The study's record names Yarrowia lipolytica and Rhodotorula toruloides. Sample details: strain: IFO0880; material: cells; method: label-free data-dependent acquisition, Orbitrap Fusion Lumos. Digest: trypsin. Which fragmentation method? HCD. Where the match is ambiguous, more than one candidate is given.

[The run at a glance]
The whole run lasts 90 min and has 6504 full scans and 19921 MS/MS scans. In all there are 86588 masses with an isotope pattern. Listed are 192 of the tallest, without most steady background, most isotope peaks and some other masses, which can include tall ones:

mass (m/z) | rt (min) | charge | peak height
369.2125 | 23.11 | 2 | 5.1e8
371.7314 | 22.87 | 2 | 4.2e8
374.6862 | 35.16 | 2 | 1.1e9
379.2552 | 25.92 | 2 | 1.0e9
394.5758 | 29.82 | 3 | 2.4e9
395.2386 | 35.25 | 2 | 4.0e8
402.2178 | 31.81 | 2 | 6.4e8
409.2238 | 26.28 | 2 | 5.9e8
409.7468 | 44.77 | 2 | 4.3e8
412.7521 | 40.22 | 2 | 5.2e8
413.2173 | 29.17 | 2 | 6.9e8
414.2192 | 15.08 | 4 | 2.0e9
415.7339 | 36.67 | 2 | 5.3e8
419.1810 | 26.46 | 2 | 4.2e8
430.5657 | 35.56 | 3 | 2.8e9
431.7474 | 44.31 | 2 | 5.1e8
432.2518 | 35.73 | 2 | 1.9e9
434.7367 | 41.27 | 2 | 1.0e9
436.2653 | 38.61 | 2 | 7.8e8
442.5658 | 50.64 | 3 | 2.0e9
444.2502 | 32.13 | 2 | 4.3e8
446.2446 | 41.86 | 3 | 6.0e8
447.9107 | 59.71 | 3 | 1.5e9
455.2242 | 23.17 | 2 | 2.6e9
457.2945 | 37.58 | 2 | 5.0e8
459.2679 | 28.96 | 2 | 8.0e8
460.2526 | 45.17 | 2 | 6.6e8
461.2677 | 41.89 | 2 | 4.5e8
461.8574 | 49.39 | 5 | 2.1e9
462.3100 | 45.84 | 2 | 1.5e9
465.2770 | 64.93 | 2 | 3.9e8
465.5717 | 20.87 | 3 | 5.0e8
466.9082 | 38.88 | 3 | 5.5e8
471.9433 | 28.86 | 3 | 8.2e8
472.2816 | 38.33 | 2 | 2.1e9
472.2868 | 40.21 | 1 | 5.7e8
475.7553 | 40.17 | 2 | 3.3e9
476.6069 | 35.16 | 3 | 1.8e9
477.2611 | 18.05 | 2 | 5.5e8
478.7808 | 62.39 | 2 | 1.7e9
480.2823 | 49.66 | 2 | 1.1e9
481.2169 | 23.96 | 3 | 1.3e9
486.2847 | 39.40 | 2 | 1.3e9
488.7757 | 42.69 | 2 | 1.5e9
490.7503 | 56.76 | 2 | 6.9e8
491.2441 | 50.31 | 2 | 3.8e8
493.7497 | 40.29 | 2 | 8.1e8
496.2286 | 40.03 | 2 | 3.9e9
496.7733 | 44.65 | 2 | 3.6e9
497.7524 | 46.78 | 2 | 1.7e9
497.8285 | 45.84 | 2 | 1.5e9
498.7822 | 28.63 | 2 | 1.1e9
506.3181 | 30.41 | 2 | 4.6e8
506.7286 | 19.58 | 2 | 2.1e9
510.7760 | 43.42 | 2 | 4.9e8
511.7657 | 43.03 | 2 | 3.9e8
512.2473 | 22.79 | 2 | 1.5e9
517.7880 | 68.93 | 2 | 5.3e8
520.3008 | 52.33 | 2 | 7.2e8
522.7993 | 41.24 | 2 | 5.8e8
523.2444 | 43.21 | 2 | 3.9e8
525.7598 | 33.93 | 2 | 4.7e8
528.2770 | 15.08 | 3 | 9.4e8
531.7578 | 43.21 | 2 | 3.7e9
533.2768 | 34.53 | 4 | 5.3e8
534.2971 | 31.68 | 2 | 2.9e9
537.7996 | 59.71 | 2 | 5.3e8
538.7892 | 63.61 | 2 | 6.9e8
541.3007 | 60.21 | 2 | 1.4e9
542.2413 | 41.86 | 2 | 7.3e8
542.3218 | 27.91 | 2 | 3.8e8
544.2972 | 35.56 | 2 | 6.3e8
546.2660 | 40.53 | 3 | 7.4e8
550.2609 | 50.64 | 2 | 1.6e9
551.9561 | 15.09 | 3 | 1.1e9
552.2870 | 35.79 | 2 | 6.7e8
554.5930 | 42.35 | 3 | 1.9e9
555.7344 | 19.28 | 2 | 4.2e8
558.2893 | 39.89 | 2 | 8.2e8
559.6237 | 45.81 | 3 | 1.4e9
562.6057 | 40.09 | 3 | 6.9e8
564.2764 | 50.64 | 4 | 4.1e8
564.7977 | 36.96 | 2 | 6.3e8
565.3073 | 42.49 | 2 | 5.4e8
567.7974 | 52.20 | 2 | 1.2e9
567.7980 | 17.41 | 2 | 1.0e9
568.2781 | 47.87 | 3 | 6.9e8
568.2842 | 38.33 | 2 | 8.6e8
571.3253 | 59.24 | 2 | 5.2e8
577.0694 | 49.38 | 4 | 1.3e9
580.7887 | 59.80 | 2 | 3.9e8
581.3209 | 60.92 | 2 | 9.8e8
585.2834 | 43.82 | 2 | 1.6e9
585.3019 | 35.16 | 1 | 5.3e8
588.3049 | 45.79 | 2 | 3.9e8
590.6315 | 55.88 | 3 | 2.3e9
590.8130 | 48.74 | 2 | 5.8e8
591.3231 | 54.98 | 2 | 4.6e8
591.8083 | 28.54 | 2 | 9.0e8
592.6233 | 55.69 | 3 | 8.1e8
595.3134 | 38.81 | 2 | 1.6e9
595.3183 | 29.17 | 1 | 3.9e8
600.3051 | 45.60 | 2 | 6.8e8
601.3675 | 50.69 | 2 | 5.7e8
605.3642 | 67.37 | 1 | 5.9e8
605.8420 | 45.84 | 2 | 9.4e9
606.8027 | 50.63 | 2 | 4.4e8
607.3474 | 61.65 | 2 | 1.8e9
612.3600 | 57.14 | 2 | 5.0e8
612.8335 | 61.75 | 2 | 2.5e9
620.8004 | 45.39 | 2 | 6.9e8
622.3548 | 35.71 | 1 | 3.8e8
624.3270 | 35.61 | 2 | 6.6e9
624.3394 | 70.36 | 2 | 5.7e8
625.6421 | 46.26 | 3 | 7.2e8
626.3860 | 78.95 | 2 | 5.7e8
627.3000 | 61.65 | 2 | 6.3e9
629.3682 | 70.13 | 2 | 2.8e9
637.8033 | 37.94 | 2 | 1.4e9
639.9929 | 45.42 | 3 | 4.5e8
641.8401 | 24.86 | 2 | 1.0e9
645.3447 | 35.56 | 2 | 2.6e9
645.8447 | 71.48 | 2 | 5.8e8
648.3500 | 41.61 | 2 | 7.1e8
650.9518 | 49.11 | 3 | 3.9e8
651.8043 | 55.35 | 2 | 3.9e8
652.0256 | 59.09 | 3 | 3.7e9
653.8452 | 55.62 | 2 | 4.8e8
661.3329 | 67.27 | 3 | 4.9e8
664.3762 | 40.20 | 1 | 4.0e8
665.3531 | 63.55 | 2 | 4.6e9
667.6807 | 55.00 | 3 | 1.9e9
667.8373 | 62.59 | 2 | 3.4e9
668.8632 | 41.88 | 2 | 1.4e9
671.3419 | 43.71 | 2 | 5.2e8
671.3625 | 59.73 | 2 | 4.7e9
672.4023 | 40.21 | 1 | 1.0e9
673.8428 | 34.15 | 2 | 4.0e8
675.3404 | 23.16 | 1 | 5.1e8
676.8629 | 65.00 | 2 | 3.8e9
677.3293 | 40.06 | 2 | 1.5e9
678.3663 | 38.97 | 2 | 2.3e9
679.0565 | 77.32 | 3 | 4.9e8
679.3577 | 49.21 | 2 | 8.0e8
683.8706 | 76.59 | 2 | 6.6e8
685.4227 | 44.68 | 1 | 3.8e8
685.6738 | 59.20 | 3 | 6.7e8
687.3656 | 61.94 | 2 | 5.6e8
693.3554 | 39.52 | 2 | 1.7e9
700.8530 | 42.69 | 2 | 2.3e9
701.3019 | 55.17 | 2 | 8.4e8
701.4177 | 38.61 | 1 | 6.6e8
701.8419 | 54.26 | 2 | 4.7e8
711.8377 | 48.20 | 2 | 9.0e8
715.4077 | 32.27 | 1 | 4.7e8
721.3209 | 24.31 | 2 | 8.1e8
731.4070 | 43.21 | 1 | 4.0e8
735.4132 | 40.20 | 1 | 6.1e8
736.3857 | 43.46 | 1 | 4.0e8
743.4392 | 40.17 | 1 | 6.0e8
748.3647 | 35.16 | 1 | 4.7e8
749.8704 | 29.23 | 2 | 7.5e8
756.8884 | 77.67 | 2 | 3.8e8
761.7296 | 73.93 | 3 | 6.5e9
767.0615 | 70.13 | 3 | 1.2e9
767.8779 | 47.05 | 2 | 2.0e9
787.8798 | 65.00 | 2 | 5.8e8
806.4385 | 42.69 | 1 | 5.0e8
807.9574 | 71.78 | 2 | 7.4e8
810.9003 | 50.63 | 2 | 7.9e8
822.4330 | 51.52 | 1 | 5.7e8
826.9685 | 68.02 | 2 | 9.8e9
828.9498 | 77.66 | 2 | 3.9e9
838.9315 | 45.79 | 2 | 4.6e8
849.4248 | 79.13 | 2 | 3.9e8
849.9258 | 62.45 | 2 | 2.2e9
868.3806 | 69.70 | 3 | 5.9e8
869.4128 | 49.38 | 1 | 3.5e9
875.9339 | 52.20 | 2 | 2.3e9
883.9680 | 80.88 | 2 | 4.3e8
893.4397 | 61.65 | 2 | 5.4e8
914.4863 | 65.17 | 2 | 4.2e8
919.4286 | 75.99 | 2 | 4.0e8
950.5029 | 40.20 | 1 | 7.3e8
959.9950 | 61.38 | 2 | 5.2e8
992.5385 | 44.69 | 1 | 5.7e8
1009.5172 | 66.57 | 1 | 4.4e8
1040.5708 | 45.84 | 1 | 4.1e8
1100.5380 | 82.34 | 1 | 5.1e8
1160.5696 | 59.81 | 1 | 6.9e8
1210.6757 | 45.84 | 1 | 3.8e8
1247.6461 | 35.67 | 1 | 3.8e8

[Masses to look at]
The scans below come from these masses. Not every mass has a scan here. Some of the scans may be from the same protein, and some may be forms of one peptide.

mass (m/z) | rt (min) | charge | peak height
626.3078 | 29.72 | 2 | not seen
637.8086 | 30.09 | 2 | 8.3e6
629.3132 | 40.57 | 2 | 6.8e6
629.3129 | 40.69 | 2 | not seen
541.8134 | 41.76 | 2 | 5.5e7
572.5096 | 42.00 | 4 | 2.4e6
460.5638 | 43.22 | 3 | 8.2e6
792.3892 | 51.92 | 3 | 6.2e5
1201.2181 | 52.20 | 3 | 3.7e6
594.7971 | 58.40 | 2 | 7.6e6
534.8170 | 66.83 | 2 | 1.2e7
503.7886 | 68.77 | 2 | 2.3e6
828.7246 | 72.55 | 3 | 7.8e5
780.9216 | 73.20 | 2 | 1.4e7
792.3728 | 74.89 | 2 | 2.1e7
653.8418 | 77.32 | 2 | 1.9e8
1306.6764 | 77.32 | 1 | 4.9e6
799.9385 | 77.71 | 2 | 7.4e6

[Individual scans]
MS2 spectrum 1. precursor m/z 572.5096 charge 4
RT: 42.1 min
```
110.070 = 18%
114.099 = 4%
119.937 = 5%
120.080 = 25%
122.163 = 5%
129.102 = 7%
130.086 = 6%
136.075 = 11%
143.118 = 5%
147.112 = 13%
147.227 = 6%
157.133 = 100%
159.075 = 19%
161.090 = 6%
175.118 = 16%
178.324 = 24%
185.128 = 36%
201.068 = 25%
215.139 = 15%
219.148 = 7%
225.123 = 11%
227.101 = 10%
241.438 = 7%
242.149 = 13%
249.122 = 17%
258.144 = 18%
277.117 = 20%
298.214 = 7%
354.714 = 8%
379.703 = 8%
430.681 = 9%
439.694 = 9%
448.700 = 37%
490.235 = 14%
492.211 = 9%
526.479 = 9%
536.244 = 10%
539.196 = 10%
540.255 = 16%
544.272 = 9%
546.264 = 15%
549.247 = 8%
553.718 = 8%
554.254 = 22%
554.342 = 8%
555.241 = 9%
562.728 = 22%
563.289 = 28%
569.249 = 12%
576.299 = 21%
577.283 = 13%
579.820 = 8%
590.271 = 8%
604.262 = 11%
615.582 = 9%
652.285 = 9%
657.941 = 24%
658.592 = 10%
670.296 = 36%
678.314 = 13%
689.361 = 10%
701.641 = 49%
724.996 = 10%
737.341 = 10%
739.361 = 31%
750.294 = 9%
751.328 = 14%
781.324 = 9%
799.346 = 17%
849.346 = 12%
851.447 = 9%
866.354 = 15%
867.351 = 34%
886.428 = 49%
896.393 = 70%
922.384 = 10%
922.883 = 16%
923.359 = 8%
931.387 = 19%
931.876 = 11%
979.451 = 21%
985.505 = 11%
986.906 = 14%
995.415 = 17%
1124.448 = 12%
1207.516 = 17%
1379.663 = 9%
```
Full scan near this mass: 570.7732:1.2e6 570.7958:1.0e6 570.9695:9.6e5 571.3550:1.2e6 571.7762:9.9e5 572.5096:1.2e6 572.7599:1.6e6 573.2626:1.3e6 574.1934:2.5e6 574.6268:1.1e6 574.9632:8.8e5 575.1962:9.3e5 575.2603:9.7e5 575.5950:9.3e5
Top hit: AIIQQNHGSVDC[Nethylmaleimide]PETGC[Nethylmaleimide]HK (confidence 0.99)
Fragment ions: 147.112 y1 | 569.249 y4 | 670.296 y5 | 799.346 y6 | 896.393 y7 | 448.700 y7++ | 1124.448 y8 | 562.728 y8++ | 867.351 y14++ | 931.387 y15++ | 995.415 y16++ | 701.641 y17+++ | 526.479 y17++++ | 185.128 b2 | 298.214 b3 | 129.102 y1-H2O | 130.086 y1-NH3 | 652.285 y5-H2O | 781.324 y6-H2O | 439.694 y7-H2O++ | 553.718 y8-H2O++ | 922.384 y15-H2O++ | 922.883 y15-NH3++ | 986.906 y16-NH3++ | 157.133 a2 | 159.075 int. TG | 227.101 int. PE | 242.149 int. IQ | 110.070 immonium H

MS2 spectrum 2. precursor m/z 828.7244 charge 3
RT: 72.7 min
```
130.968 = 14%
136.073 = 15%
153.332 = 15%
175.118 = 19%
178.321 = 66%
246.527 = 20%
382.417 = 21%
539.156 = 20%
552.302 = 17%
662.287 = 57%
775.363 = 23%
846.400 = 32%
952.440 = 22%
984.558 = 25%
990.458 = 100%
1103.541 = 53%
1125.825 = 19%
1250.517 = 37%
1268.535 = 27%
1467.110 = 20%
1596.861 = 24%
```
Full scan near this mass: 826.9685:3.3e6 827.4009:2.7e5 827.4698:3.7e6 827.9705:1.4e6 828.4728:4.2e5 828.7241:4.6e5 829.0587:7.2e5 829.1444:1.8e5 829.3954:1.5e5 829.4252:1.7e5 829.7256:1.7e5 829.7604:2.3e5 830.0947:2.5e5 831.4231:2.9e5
Top hit: HPSLSATEEGGDSIIGSAIGWEDR (confidence 0.90)
Fragment ions: 175.118 y1 | 662.287 y5 | 775.363 y6 | 846.400 y7 | 990.458 y9 | 1103.541 y10 | 952.440 b9 | 1268.535 b13 | 1250.517 b13-H2O

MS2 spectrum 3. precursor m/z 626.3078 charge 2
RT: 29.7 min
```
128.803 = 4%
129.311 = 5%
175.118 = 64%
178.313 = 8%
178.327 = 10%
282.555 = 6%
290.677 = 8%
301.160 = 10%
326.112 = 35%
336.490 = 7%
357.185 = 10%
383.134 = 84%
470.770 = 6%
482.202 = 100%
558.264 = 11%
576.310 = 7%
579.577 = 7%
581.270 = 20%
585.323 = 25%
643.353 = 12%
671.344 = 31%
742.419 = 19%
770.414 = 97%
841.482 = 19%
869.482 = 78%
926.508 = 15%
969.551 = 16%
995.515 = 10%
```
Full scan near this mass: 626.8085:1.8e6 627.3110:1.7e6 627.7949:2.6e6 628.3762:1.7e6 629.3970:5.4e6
Top hit: RAENSLVVGC[Trioxidation]R (confidence 0.90)
Fragment ions: 175.118 y1 | 326.112 y2 | 383.134 y3 | 482.202 y4 | 581.270 y5 | 357.185 b3 | 558.264 b5 | 671.344 b6 | 770.414 b7 | 869.482 b8 | 926.508 b9 | 643.353 a6 | 742.419 a7 | 841.482 a8

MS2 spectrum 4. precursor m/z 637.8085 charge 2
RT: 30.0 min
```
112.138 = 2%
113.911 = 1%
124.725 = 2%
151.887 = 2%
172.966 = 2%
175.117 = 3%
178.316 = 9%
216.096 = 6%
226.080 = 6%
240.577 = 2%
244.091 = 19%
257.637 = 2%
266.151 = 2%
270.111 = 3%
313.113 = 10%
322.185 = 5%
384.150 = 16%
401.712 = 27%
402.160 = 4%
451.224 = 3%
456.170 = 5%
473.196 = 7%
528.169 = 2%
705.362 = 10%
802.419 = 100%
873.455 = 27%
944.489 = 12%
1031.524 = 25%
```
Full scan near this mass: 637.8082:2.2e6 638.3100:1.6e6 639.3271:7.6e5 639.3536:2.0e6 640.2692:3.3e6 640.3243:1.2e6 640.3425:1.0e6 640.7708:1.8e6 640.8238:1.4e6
Top hit: NESAAPPASQFR (confidence 0.99)
Fragment ions: 175.117 y1 | 322.185 y2 | 705.362 y6 | 802.419 y7 | 401.712 y7++ | 873.455 y8 | 944.489 y9 | 1031.524 y10 | 244.091 b2 | 402.160 b4 | 473.196 b5 | 226.080 b2-H2O | 313.113 b3-H2O | 384.150 b4-H2O | 456.170 b5-NH3 | 216.096 a2 | 266.151 int. APP

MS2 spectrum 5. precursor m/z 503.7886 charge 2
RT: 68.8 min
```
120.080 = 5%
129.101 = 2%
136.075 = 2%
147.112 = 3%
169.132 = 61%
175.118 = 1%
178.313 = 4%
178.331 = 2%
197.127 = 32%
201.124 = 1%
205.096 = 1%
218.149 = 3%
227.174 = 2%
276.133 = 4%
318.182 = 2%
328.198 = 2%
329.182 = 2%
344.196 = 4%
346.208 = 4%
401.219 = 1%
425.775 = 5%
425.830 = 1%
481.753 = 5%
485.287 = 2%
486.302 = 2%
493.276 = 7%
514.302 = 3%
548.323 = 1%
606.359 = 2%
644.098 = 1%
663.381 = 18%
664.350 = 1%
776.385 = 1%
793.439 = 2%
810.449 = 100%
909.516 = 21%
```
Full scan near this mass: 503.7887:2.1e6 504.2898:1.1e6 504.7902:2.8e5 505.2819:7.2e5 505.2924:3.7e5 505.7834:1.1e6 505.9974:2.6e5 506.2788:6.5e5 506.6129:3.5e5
Top hit: PVFGLFQAK (confidence 0.99)
Fragment ions: 147.112 y1 | 218.149 y2 | 346.208 y3 | 493.276 y4 | 606.359 y5 | 663.381 y6 | 810.449 y7 | 909.516 y8 | 197.127 b2 | 344.196 b3 | 401.219 b4 | 514.302 b5 | 129.101 y1-H2O | 201.124 y2-NH3 | 328.198 y3-H2O | 329.182 y3-NH3 | 169.132 a2 | 205.096 int. FG | 276.133 int. FQ | 318.182 int. FGL | 120.080 immonium F

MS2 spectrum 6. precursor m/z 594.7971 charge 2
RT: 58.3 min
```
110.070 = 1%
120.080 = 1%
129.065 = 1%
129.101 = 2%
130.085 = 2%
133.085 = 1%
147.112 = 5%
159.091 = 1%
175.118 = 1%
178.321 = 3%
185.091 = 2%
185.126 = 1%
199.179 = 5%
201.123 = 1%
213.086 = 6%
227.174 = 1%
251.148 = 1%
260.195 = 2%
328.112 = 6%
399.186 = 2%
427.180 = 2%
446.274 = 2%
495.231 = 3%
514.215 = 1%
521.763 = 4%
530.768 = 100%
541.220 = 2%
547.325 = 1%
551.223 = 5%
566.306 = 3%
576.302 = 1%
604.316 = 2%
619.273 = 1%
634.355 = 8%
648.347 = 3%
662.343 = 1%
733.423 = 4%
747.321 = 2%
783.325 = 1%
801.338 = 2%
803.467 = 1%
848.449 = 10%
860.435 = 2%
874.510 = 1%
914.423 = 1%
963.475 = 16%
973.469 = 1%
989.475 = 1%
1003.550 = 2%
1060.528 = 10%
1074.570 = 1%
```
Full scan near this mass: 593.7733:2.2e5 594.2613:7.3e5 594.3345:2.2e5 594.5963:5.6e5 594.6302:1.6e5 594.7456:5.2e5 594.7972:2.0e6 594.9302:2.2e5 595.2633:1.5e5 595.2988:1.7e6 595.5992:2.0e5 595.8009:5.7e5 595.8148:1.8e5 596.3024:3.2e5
Top hit: GAPDDVSTWIK (confidence 0.99)
Fragment ions: 147.112 y1 | 260.195 y2 | 446.274 y3 | 547.325 y4 | 634.355 y5 | 733.423 y6 | 848.449 y7 | 963.475 y8 | 1060.528 y9 | 530.768 y9++ | 129.065 b2 | 129.101 y1-H2O | 130.085 y1-NH3 | 521.763 y9-H2O++ | 185.091 int. PD-CO | 213.086 int. PD | 328.112 int. PDD | 427.180 int. PDDV | 514.215 int. PDDVS | 159.091 immonium W

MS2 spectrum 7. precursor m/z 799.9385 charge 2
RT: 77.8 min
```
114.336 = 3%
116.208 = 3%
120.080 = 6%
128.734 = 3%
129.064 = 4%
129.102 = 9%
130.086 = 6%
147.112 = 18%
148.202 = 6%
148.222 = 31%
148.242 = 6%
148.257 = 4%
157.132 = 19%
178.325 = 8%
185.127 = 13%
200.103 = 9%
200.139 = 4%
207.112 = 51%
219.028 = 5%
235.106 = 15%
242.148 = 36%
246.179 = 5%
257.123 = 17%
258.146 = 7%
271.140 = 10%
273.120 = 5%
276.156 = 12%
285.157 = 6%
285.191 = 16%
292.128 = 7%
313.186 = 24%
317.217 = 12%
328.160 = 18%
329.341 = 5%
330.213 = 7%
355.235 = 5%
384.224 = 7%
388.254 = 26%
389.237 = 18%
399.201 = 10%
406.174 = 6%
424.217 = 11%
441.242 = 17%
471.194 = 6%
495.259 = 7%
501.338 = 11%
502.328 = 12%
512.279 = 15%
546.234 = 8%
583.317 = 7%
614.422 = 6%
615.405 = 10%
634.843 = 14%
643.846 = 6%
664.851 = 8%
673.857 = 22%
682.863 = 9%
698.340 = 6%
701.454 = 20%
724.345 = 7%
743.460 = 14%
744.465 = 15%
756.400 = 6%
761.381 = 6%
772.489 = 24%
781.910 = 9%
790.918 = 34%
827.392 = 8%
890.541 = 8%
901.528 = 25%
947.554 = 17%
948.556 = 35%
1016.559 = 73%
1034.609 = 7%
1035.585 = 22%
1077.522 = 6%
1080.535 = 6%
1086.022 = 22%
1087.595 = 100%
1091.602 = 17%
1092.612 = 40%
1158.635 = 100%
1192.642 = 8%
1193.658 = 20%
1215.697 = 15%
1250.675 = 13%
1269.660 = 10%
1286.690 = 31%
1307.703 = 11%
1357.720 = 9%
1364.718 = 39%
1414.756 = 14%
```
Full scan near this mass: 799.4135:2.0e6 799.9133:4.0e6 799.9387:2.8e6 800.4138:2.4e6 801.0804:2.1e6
Top hit: ALGAQAADEASLIAAVK (confidence 0.99)
Fragment ions: 147.112 y1 | 246.179 y2 | 317.217 y3 | 388.254 y4 | 501.338 y5 | 614.422 y6 | 701.454 y7 | 772.489 y8 | 901.528 y9 | 1016.559 y10 | 1087.595 y11 | 1158.635 y12 | 1286.690 y13 | 643.846 y13++ | 1357.720 y14 | 1414.756 y15 | 185.127 b2 | 242.148 b3 | 313.186 b4 | 441.242 b5 | 512.279 b6 | 583.317 b7 | 698.340 b8 | 827.392 b9 | 129.102 y1-H2O | 130.086 y1-NH3 | 1269.660 y13-NH3 | 634.843 y13-H2O++ | 424.217 b5-NH3 | 495.259 b6-NH3 | 1080.535 b12-H2O | 157.132 a2 | 285.191 a4 | 129.064 int. GA | 200.103 int. AQ | 257.123 int. GAQ | 271.140 int. AQA | 328.160 int. GAQA | 355.235 int. IAAV

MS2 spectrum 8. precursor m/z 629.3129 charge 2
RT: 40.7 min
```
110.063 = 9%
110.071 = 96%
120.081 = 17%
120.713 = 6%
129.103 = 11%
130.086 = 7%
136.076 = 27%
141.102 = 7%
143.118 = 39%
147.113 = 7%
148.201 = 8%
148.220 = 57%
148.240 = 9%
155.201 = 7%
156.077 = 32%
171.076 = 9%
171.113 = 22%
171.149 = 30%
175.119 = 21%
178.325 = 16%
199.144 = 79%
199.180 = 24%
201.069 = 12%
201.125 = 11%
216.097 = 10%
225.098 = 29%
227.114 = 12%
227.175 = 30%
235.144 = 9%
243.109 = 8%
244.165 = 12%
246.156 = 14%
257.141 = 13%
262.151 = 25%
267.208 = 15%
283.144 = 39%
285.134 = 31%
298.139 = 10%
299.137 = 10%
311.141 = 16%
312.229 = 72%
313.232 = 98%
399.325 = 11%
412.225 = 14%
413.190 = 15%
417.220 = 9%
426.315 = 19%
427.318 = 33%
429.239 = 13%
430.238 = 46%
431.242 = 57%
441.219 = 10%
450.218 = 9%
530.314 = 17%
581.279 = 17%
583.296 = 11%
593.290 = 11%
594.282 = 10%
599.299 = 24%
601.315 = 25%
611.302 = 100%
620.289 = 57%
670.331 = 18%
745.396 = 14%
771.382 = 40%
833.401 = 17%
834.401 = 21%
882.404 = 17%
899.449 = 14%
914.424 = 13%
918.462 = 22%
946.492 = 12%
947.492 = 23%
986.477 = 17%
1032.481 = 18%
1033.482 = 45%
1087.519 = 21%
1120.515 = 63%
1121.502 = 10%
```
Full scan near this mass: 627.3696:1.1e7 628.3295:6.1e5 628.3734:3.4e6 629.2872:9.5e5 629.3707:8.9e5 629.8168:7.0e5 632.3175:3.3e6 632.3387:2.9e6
Top hit: AVTSQTASVWAH (confidence 0.99)
Fragment ions: 156.077 y1 | 227.114 y2 | 413.190 y3 | 599.299 y5 | 670.331 y6 | 771.382 y7 | 899.449 y8 | 450.218 y8++ | 986.477 y9 | 1087.519 y10 | 171.113 b2 | 581.279 y5-H2O | 882.404 y8-NH3 | 441.219 y8-H2O++ | 143.118 a2 | 244.165 a3 | 110.071 immonium H

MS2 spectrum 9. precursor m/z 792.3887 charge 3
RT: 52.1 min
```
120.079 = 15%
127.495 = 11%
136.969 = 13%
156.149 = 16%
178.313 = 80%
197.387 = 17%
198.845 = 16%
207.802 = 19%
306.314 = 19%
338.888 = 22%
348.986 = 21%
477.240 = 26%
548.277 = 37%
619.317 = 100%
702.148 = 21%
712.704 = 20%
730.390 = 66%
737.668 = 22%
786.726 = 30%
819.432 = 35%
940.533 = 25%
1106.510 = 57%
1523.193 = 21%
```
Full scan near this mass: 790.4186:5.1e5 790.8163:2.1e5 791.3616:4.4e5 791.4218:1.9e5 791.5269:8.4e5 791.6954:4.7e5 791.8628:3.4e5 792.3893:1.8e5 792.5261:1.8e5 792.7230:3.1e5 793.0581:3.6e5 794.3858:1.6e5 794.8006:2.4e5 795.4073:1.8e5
Top hit: YRPALEPLSGGGAGDDSIAANTSR (confidence 0.90)
Fragment ions: 477.240 y4 | 548.277 y5 | 619.317 y6 | 819.432 y8 | 1106.510 y11 | 730.390 b6 | 940.533 b8 | 786.726 parent-NH3+++

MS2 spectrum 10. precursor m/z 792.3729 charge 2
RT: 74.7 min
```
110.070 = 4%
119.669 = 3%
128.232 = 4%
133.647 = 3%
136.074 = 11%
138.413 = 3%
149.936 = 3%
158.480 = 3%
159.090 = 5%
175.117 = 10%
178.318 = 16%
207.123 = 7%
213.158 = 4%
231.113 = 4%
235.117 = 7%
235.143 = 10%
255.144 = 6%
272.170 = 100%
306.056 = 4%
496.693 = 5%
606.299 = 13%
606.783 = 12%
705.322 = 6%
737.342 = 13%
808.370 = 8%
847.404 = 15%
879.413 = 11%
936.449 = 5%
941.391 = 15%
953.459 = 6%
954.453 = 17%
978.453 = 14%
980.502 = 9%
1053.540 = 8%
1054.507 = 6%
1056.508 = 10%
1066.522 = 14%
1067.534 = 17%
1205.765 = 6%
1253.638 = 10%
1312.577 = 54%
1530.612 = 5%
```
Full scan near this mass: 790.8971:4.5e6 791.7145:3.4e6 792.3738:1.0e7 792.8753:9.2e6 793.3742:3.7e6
Top hit: [Gln->pyro-Glu]-QFLPHMAAGFNDPR (confidence 0.99)
Fragment ions: 175.117 y1 | 272.170 y2 | 705.322 y6 | 847.404 y8 | 978.453 y9 | 606.783 y11++ | 606.299 b5 | 737.342 b6 | 808.370 b7 | 879.413 b8 | 936.449 b9 | 1312.577 b12 | 255.144 y2-NH3 | 231.113 a2 | 207.123 int. PH-CO | 235.117 int. PH | 110.070 immonium H

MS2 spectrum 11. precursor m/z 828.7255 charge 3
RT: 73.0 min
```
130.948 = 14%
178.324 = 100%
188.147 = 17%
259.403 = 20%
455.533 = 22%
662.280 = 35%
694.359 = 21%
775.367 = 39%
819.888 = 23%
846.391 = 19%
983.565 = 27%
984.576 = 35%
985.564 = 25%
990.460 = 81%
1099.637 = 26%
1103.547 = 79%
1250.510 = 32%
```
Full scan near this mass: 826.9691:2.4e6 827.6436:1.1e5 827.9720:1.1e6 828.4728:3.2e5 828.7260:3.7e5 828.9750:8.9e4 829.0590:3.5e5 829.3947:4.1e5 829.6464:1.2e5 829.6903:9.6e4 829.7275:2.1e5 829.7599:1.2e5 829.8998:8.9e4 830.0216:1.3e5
The same precursor as scan 2 and at about the same time. Shared peaks include scan 2's y5, y6, y9 and y10.
Top hit: HPSLSATEEGGDSIIGSAIGWEDR (confidence 0.90)
Fragment ions: 662.280 y5 | 775.367 y6 | 990.460 y9 | 1103.547 y10 | 694.359 b7 | 819.888 b17++ | 1250.510 b13-H2O | 846.391 b18-H2O++

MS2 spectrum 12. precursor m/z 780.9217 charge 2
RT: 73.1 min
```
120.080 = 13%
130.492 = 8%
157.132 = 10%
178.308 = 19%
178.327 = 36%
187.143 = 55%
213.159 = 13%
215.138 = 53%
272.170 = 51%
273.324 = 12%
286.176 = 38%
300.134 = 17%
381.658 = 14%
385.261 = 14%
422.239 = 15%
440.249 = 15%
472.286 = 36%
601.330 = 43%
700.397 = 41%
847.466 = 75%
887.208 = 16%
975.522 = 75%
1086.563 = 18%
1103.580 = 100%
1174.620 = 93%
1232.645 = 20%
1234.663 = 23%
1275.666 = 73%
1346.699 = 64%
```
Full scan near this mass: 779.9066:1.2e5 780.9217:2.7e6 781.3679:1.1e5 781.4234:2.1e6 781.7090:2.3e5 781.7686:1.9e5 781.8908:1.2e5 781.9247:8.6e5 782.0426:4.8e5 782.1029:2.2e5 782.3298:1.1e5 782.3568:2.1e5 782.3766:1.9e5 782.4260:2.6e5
Top hit: TLATAQQFVESLPR (confidence 0.99)
Fragment ions: 272.170 y2 | 472.286 y4 | 601.330 y5 | 700.397 y6 | 847.466 y7 | 975.522 y8 | 1103.580 y9 | 1174.620 y10 | 1275.666 y11 | 1346.699 y12 | 215.138 b2 | 286.176 b3 | 1086.563 y9-NH3 | 440.249 b5-H2O | 187.143 a2 | 120.080 immonium F

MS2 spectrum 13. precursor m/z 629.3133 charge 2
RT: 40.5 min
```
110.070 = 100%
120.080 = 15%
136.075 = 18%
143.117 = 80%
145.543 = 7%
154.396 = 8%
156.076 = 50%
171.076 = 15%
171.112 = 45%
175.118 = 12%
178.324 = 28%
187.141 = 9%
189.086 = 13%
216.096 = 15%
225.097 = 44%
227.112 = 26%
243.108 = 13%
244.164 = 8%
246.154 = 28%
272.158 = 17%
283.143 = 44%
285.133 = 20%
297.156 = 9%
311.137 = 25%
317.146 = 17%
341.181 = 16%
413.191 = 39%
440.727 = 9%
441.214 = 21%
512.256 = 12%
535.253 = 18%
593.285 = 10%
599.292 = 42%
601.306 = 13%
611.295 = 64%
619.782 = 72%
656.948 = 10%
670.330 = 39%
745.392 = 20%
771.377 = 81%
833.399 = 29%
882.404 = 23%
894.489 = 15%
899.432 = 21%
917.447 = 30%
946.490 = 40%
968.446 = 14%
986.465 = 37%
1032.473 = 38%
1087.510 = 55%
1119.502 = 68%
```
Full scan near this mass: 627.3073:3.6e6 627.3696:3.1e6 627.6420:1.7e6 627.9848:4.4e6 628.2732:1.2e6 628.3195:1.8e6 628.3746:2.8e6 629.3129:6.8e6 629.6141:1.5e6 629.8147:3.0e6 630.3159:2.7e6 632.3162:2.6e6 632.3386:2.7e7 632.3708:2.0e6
The same precursor as scan 8 and at about the same time. The peaks in common include that scan's y2, y3, y5, y6, y7, y8, y9 and y10.
Top hit: AVTSQTASVWAH (confidence 0.99)
Fragment ions: 156.076 y1 | 227.112 y2 | 413.191 y3 | 512.256 y4 | 599.292 y5 | 670.330 y6 | 771.377 y7 | 899.432 y8 | 986.465 y9 | 1087.510 y10 | 171.112 b2 | 272.158 b3 | 882.404 y8-NH3 | 441.214 y8-H2O++ | 968.446 y9-H2O | 535.253 y10-H2O++ | 341.181 b4-H2O | 143.117 a2 | 244.164 a3 | 171.076 int. TS-H2O | 189.086 int. TS | 216.096 int. SQ | 317.146 int. TSQ | 110.070 immonium H

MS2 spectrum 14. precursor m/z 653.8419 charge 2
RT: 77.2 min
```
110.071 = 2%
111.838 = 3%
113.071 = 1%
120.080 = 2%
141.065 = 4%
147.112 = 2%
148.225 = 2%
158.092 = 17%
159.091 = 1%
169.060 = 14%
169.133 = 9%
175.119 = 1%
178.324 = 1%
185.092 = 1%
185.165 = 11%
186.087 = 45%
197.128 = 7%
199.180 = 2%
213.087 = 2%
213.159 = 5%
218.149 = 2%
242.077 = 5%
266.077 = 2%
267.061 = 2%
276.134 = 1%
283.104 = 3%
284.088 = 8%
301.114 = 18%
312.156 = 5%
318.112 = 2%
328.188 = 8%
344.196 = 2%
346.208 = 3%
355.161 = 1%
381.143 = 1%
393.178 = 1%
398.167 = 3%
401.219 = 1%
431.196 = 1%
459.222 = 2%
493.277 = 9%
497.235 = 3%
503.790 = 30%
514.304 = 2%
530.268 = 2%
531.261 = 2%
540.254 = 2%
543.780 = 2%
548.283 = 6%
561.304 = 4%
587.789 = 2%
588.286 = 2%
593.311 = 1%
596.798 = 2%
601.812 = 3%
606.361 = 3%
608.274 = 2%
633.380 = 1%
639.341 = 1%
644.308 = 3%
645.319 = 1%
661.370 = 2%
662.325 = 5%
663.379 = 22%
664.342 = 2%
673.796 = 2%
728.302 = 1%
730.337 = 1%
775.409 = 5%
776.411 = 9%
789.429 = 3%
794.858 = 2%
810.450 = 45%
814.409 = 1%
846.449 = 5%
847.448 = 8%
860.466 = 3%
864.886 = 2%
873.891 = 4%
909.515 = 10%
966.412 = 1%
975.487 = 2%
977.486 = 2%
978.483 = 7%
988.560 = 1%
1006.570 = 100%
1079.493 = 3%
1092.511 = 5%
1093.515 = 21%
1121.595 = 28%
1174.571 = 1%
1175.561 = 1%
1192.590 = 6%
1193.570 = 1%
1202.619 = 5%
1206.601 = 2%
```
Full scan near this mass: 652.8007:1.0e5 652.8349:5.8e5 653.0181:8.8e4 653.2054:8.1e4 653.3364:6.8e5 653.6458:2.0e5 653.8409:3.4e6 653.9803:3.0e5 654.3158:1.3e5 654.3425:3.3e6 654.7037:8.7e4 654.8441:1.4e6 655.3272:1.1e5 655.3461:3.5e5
Against scan 5, this peptide measures about 300.11 Da heavier. The peaks in common include scan 5's y1, y2, y3, y4, y5, y6, y7 and y8. Shifted by that mass: that scan's b2 to 497.235 (b5 here), b3 to 644.308 (b6 here), b5 to 814.409 (b8 here).
Top hit: NADPVFGLFQAK (confidence 0.99)
Fragment ions: 147.112 y1 | 218.149 y2 | 346.208 y3 | 493.277 y4 | 606.361 y5 | 663.379 y6 | 810.450 y7 | 909.515 y8 | 1006.570 y9 | 503.790 y9++ | 1121.595 y10 | 561.304 y10++ | 186.087 b2 | 301.114 b3 | 398.167 b4 | 497.235 b5 | 644.308 b6 | 814.409 b8 | 169.060 b2-NH3 | 283.104 b3-H2O | 284.088 b3-NH3 | 381.143 b4-NH3 | 158.092 a2 | 169.133 int. PV-CO | 185.092 int. DP-CO | 197.128 int. PV | 213.087 int. DP | 276.134 int. FQ | 312.156 int. DPV | 344.196 int. PVF | 401.219 int. PVFG | 459.222 int. DPVF | 514.304 int. PVFGL | 661.370 int. PVFGLF | 120.080 immonium F

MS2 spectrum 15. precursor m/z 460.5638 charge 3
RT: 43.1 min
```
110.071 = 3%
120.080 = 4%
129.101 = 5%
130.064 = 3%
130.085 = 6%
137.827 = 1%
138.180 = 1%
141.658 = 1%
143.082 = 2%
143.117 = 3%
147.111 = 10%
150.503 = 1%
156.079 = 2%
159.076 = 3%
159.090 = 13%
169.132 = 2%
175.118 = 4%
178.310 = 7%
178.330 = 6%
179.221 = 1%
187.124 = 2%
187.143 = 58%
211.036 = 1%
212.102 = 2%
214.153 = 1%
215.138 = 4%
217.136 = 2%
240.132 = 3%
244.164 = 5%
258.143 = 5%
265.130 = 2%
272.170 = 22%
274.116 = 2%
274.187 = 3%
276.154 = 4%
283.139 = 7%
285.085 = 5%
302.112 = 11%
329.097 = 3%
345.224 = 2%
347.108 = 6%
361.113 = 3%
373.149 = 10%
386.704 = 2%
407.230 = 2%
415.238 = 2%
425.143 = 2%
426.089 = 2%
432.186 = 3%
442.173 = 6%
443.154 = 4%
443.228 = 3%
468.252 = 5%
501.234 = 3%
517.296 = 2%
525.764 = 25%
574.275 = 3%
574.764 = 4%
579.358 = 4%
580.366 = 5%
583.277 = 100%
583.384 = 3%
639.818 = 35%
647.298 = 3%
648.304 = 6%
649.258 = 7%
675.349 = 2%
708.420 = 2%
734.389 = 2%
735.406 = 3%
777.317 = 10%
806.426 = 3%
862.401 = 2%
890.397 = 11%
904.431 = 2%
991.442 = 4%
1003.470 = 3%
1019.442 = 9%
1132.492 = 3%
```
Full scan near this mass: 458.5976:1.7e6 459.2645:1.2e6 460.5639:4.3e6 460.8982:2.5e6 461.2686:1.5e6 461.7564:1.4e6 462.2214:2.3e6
Top hit: TLDDRFDQIEK (confidence 0.99)
Fragment ions: 147.111 y1 | 276.154 y2 | 517.296 y4 | 468.252 y7++ | 525.764 y8++ | 583.277 y9++ | 639.818 y10++ | 215.138 b2 | 991.442 b8 | 129.101 y1-H2O | 130.085 y1-NH3 | 258.143 y2-H2O | 574.275 y9-H2O++ | 574.764 y9-NH3++ | 187.143 a2 | 120.080 immonium F

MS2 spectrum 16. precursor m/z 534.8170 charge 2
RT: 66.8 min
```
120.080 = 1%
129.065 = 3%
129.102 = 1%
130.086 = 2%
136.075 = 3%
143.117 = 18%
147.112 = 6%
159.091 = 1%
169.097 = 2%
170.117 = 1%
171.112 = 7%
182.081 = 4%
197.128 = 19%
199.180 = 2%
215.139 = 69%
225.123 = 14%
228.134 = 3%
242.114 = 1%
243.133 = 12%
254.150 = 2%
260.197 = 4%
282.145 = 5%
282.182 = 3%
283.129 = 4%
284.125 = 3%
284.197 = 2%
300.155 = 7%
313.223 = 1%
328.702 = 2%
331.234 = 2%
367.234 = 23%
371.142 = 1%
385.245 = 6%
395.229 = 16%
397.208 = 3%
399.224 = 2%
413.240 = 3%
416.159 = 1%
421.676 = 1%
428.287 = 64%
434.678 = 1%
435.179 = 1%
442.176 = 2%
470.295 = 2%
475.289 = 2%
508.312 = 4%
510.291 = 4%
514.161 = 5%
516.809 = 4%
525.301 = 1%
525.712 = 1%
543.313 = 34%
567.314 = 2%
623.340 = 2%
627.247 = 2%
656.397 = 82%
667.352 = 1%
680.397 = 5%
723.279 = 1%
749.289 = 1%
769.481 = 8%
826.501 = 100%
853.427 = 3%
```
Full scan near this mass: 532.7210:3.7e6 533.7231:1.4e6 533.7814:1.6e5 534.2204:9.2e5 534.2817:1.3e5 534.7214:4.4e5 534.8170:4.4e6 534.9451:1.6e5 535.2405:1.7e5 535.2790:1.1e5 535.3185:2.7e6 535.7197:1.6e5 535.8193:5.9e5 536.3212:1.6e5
Top hit: EIGLLDPAIK (confidence 0.99)
Fragment ions: 147.112 y1 | 260.197 y2 | 331.234 y3 | 428.287 y4 | 543.313 y5 | 656.397 y6 | 328.702 y6++ | 769.481 y7 | 385.245 y7++ | 826.501 y8 | 470.295 y9++ | 243.133 b2 | 300.155 b3 | 413.240 b4 | 129.102 y1-H2O | 130.086 y1-NH3 | 313.223 y3-H2O | 525.301 y5-H2O | 225.123 b2-H2O | 282.145 b3-H2O | 395.229 b4-H2O | 508.312 b5-H2O | 623.340 b6-H2O | 215.139 a2 | 143.117 int. IG-CO | 169.097 int. PA | 171.112 int. IG | 282.182 int. PAI | 284.125 int. DPA | 284.197 int. IGL | 397.208 int. LDPA | 399.224 int. GLLD

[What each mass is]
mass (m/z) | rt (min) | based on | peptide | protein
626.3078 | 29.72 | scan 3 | RAENSLVVGC[Trioxidation]R | Saccharopine dehydrogenase [NADP(+), L-glutamate-forming] (A0A0K3CKT5)
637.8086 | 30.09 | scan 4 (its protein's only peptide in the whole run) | NESAAPPASQFR | Uncharacterized protein (A0A0K3CF81) (rests on one peptide)
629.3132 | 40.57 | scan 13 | AVTSQTASVWAH | FGENESH: predicted gene_2.115 protein (A0A0K3C992)
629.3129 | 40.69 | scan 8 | AVTSQTASVWAH | FGENESH: predicted gene_2.115 protein (A0A0K3C992)
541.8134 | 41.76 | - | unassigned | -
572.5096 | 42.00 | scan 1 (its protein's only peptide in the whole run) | AIIQQNHGSVDC[Nethylmaleimide]PETGC[Nethylmaleimide]HK | Uncharacterized protein (A0A2T0AAW8) (rests on one peptide)
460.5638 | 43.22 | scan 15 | TLDDRFDQIEK | Cytoplasmic protein (A0A0K3CBQ8)
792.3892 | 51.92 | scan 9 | YRPALEPLSGGGAGDDSIAANTSR | Cytoplasmic protein (A0A0K3CBQ8)
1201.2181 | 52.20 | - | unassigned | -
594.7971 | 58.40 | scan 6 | GAPDDVSTWIK | Superkiller protein 3 (A0A2T0A0J2)
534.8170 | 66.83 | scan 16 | EIGLLDPAIK | Superkiller protein 3 (A0A2T0A0J2)
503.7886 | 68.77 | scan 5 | PVFGLFQAK | FGENESH: predicted gene_2.115 protein (A0A0K3C992)
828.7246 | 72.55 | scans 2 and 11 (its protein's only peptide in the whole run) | HPSLSATEEGGDSIIGSAIGWEDR | BY PROTMAP: gi|472586439|gb|EMS23967.1| GDP/GTP exchange factor Sec2p [Rhodosporidium toruloides NP11] gi|647397472|emb|CDR40493.1| RHTO0S05e04192g1_1 [Rhodosporidium toruloides] (A0A0K3CGD4) (rests on one peptide)
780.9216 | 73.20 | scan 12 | TLATAQQFVESLPR | Saccharopine dehydrogenase [NADP(+), L-glutamate-forming] (A0A0K3CKT5)
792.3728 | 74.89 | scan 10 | [Gln->pyro-Glu]-QFLPHMAAGFNDPR | Saccharopine dehydrogenase [NADP(+), L-glutamate-forming] (A0A0K3CKT5)
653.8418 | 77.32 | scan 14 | NADPVFGLFQAK | FGENESH: predicted gene_2.115 protein (A0A0K3C992)
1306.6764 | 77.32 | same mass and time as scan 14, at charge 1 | NADPVFGLFQAK | FGENESH: predicted gene_2.115 protein (A0A0K3C992)
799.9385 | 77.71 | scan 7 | ALGAQAADEASLIAAVK | Saccharopine dehydrogenase [NADP(+), L-glutamate-forming] (A0A0K3CKT5)

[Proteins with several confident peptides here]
- Scans 3, 7, 10 and 12: 4 peptides of Saccharopine dehydrogenase [NADP(+), L-glutamate-forming] (FGENESH: predicted gene_9.489, A0A0K3CKT5). These scans cover residues 167-180, 359-383 and 624-640 of its 788 residues.
- Scans 5, 8, 13 and 14: 3 peptides of FGENESH: predicted gene_2.115 protein (FGENESH: predicted gene_2.115, A0A0K3C992). These scans cover residues 671-682 and 843-854 of its 1024 residues.
- Scans 6 and 16: 2 peptides of Superkiller protein 3 (AAT19DRAFT_10385, A0A2T0A0J2). These scans cover residues 800-810 and 851-860 of its 1571 residues.
- Scans 9 and 15: 2 peptides of Cytoplasmic protein (FGENESH: predicted gene_5.595, A0A0K3CBQ8). These scans cover residues 336-346 and 398-421 of its 643 residues.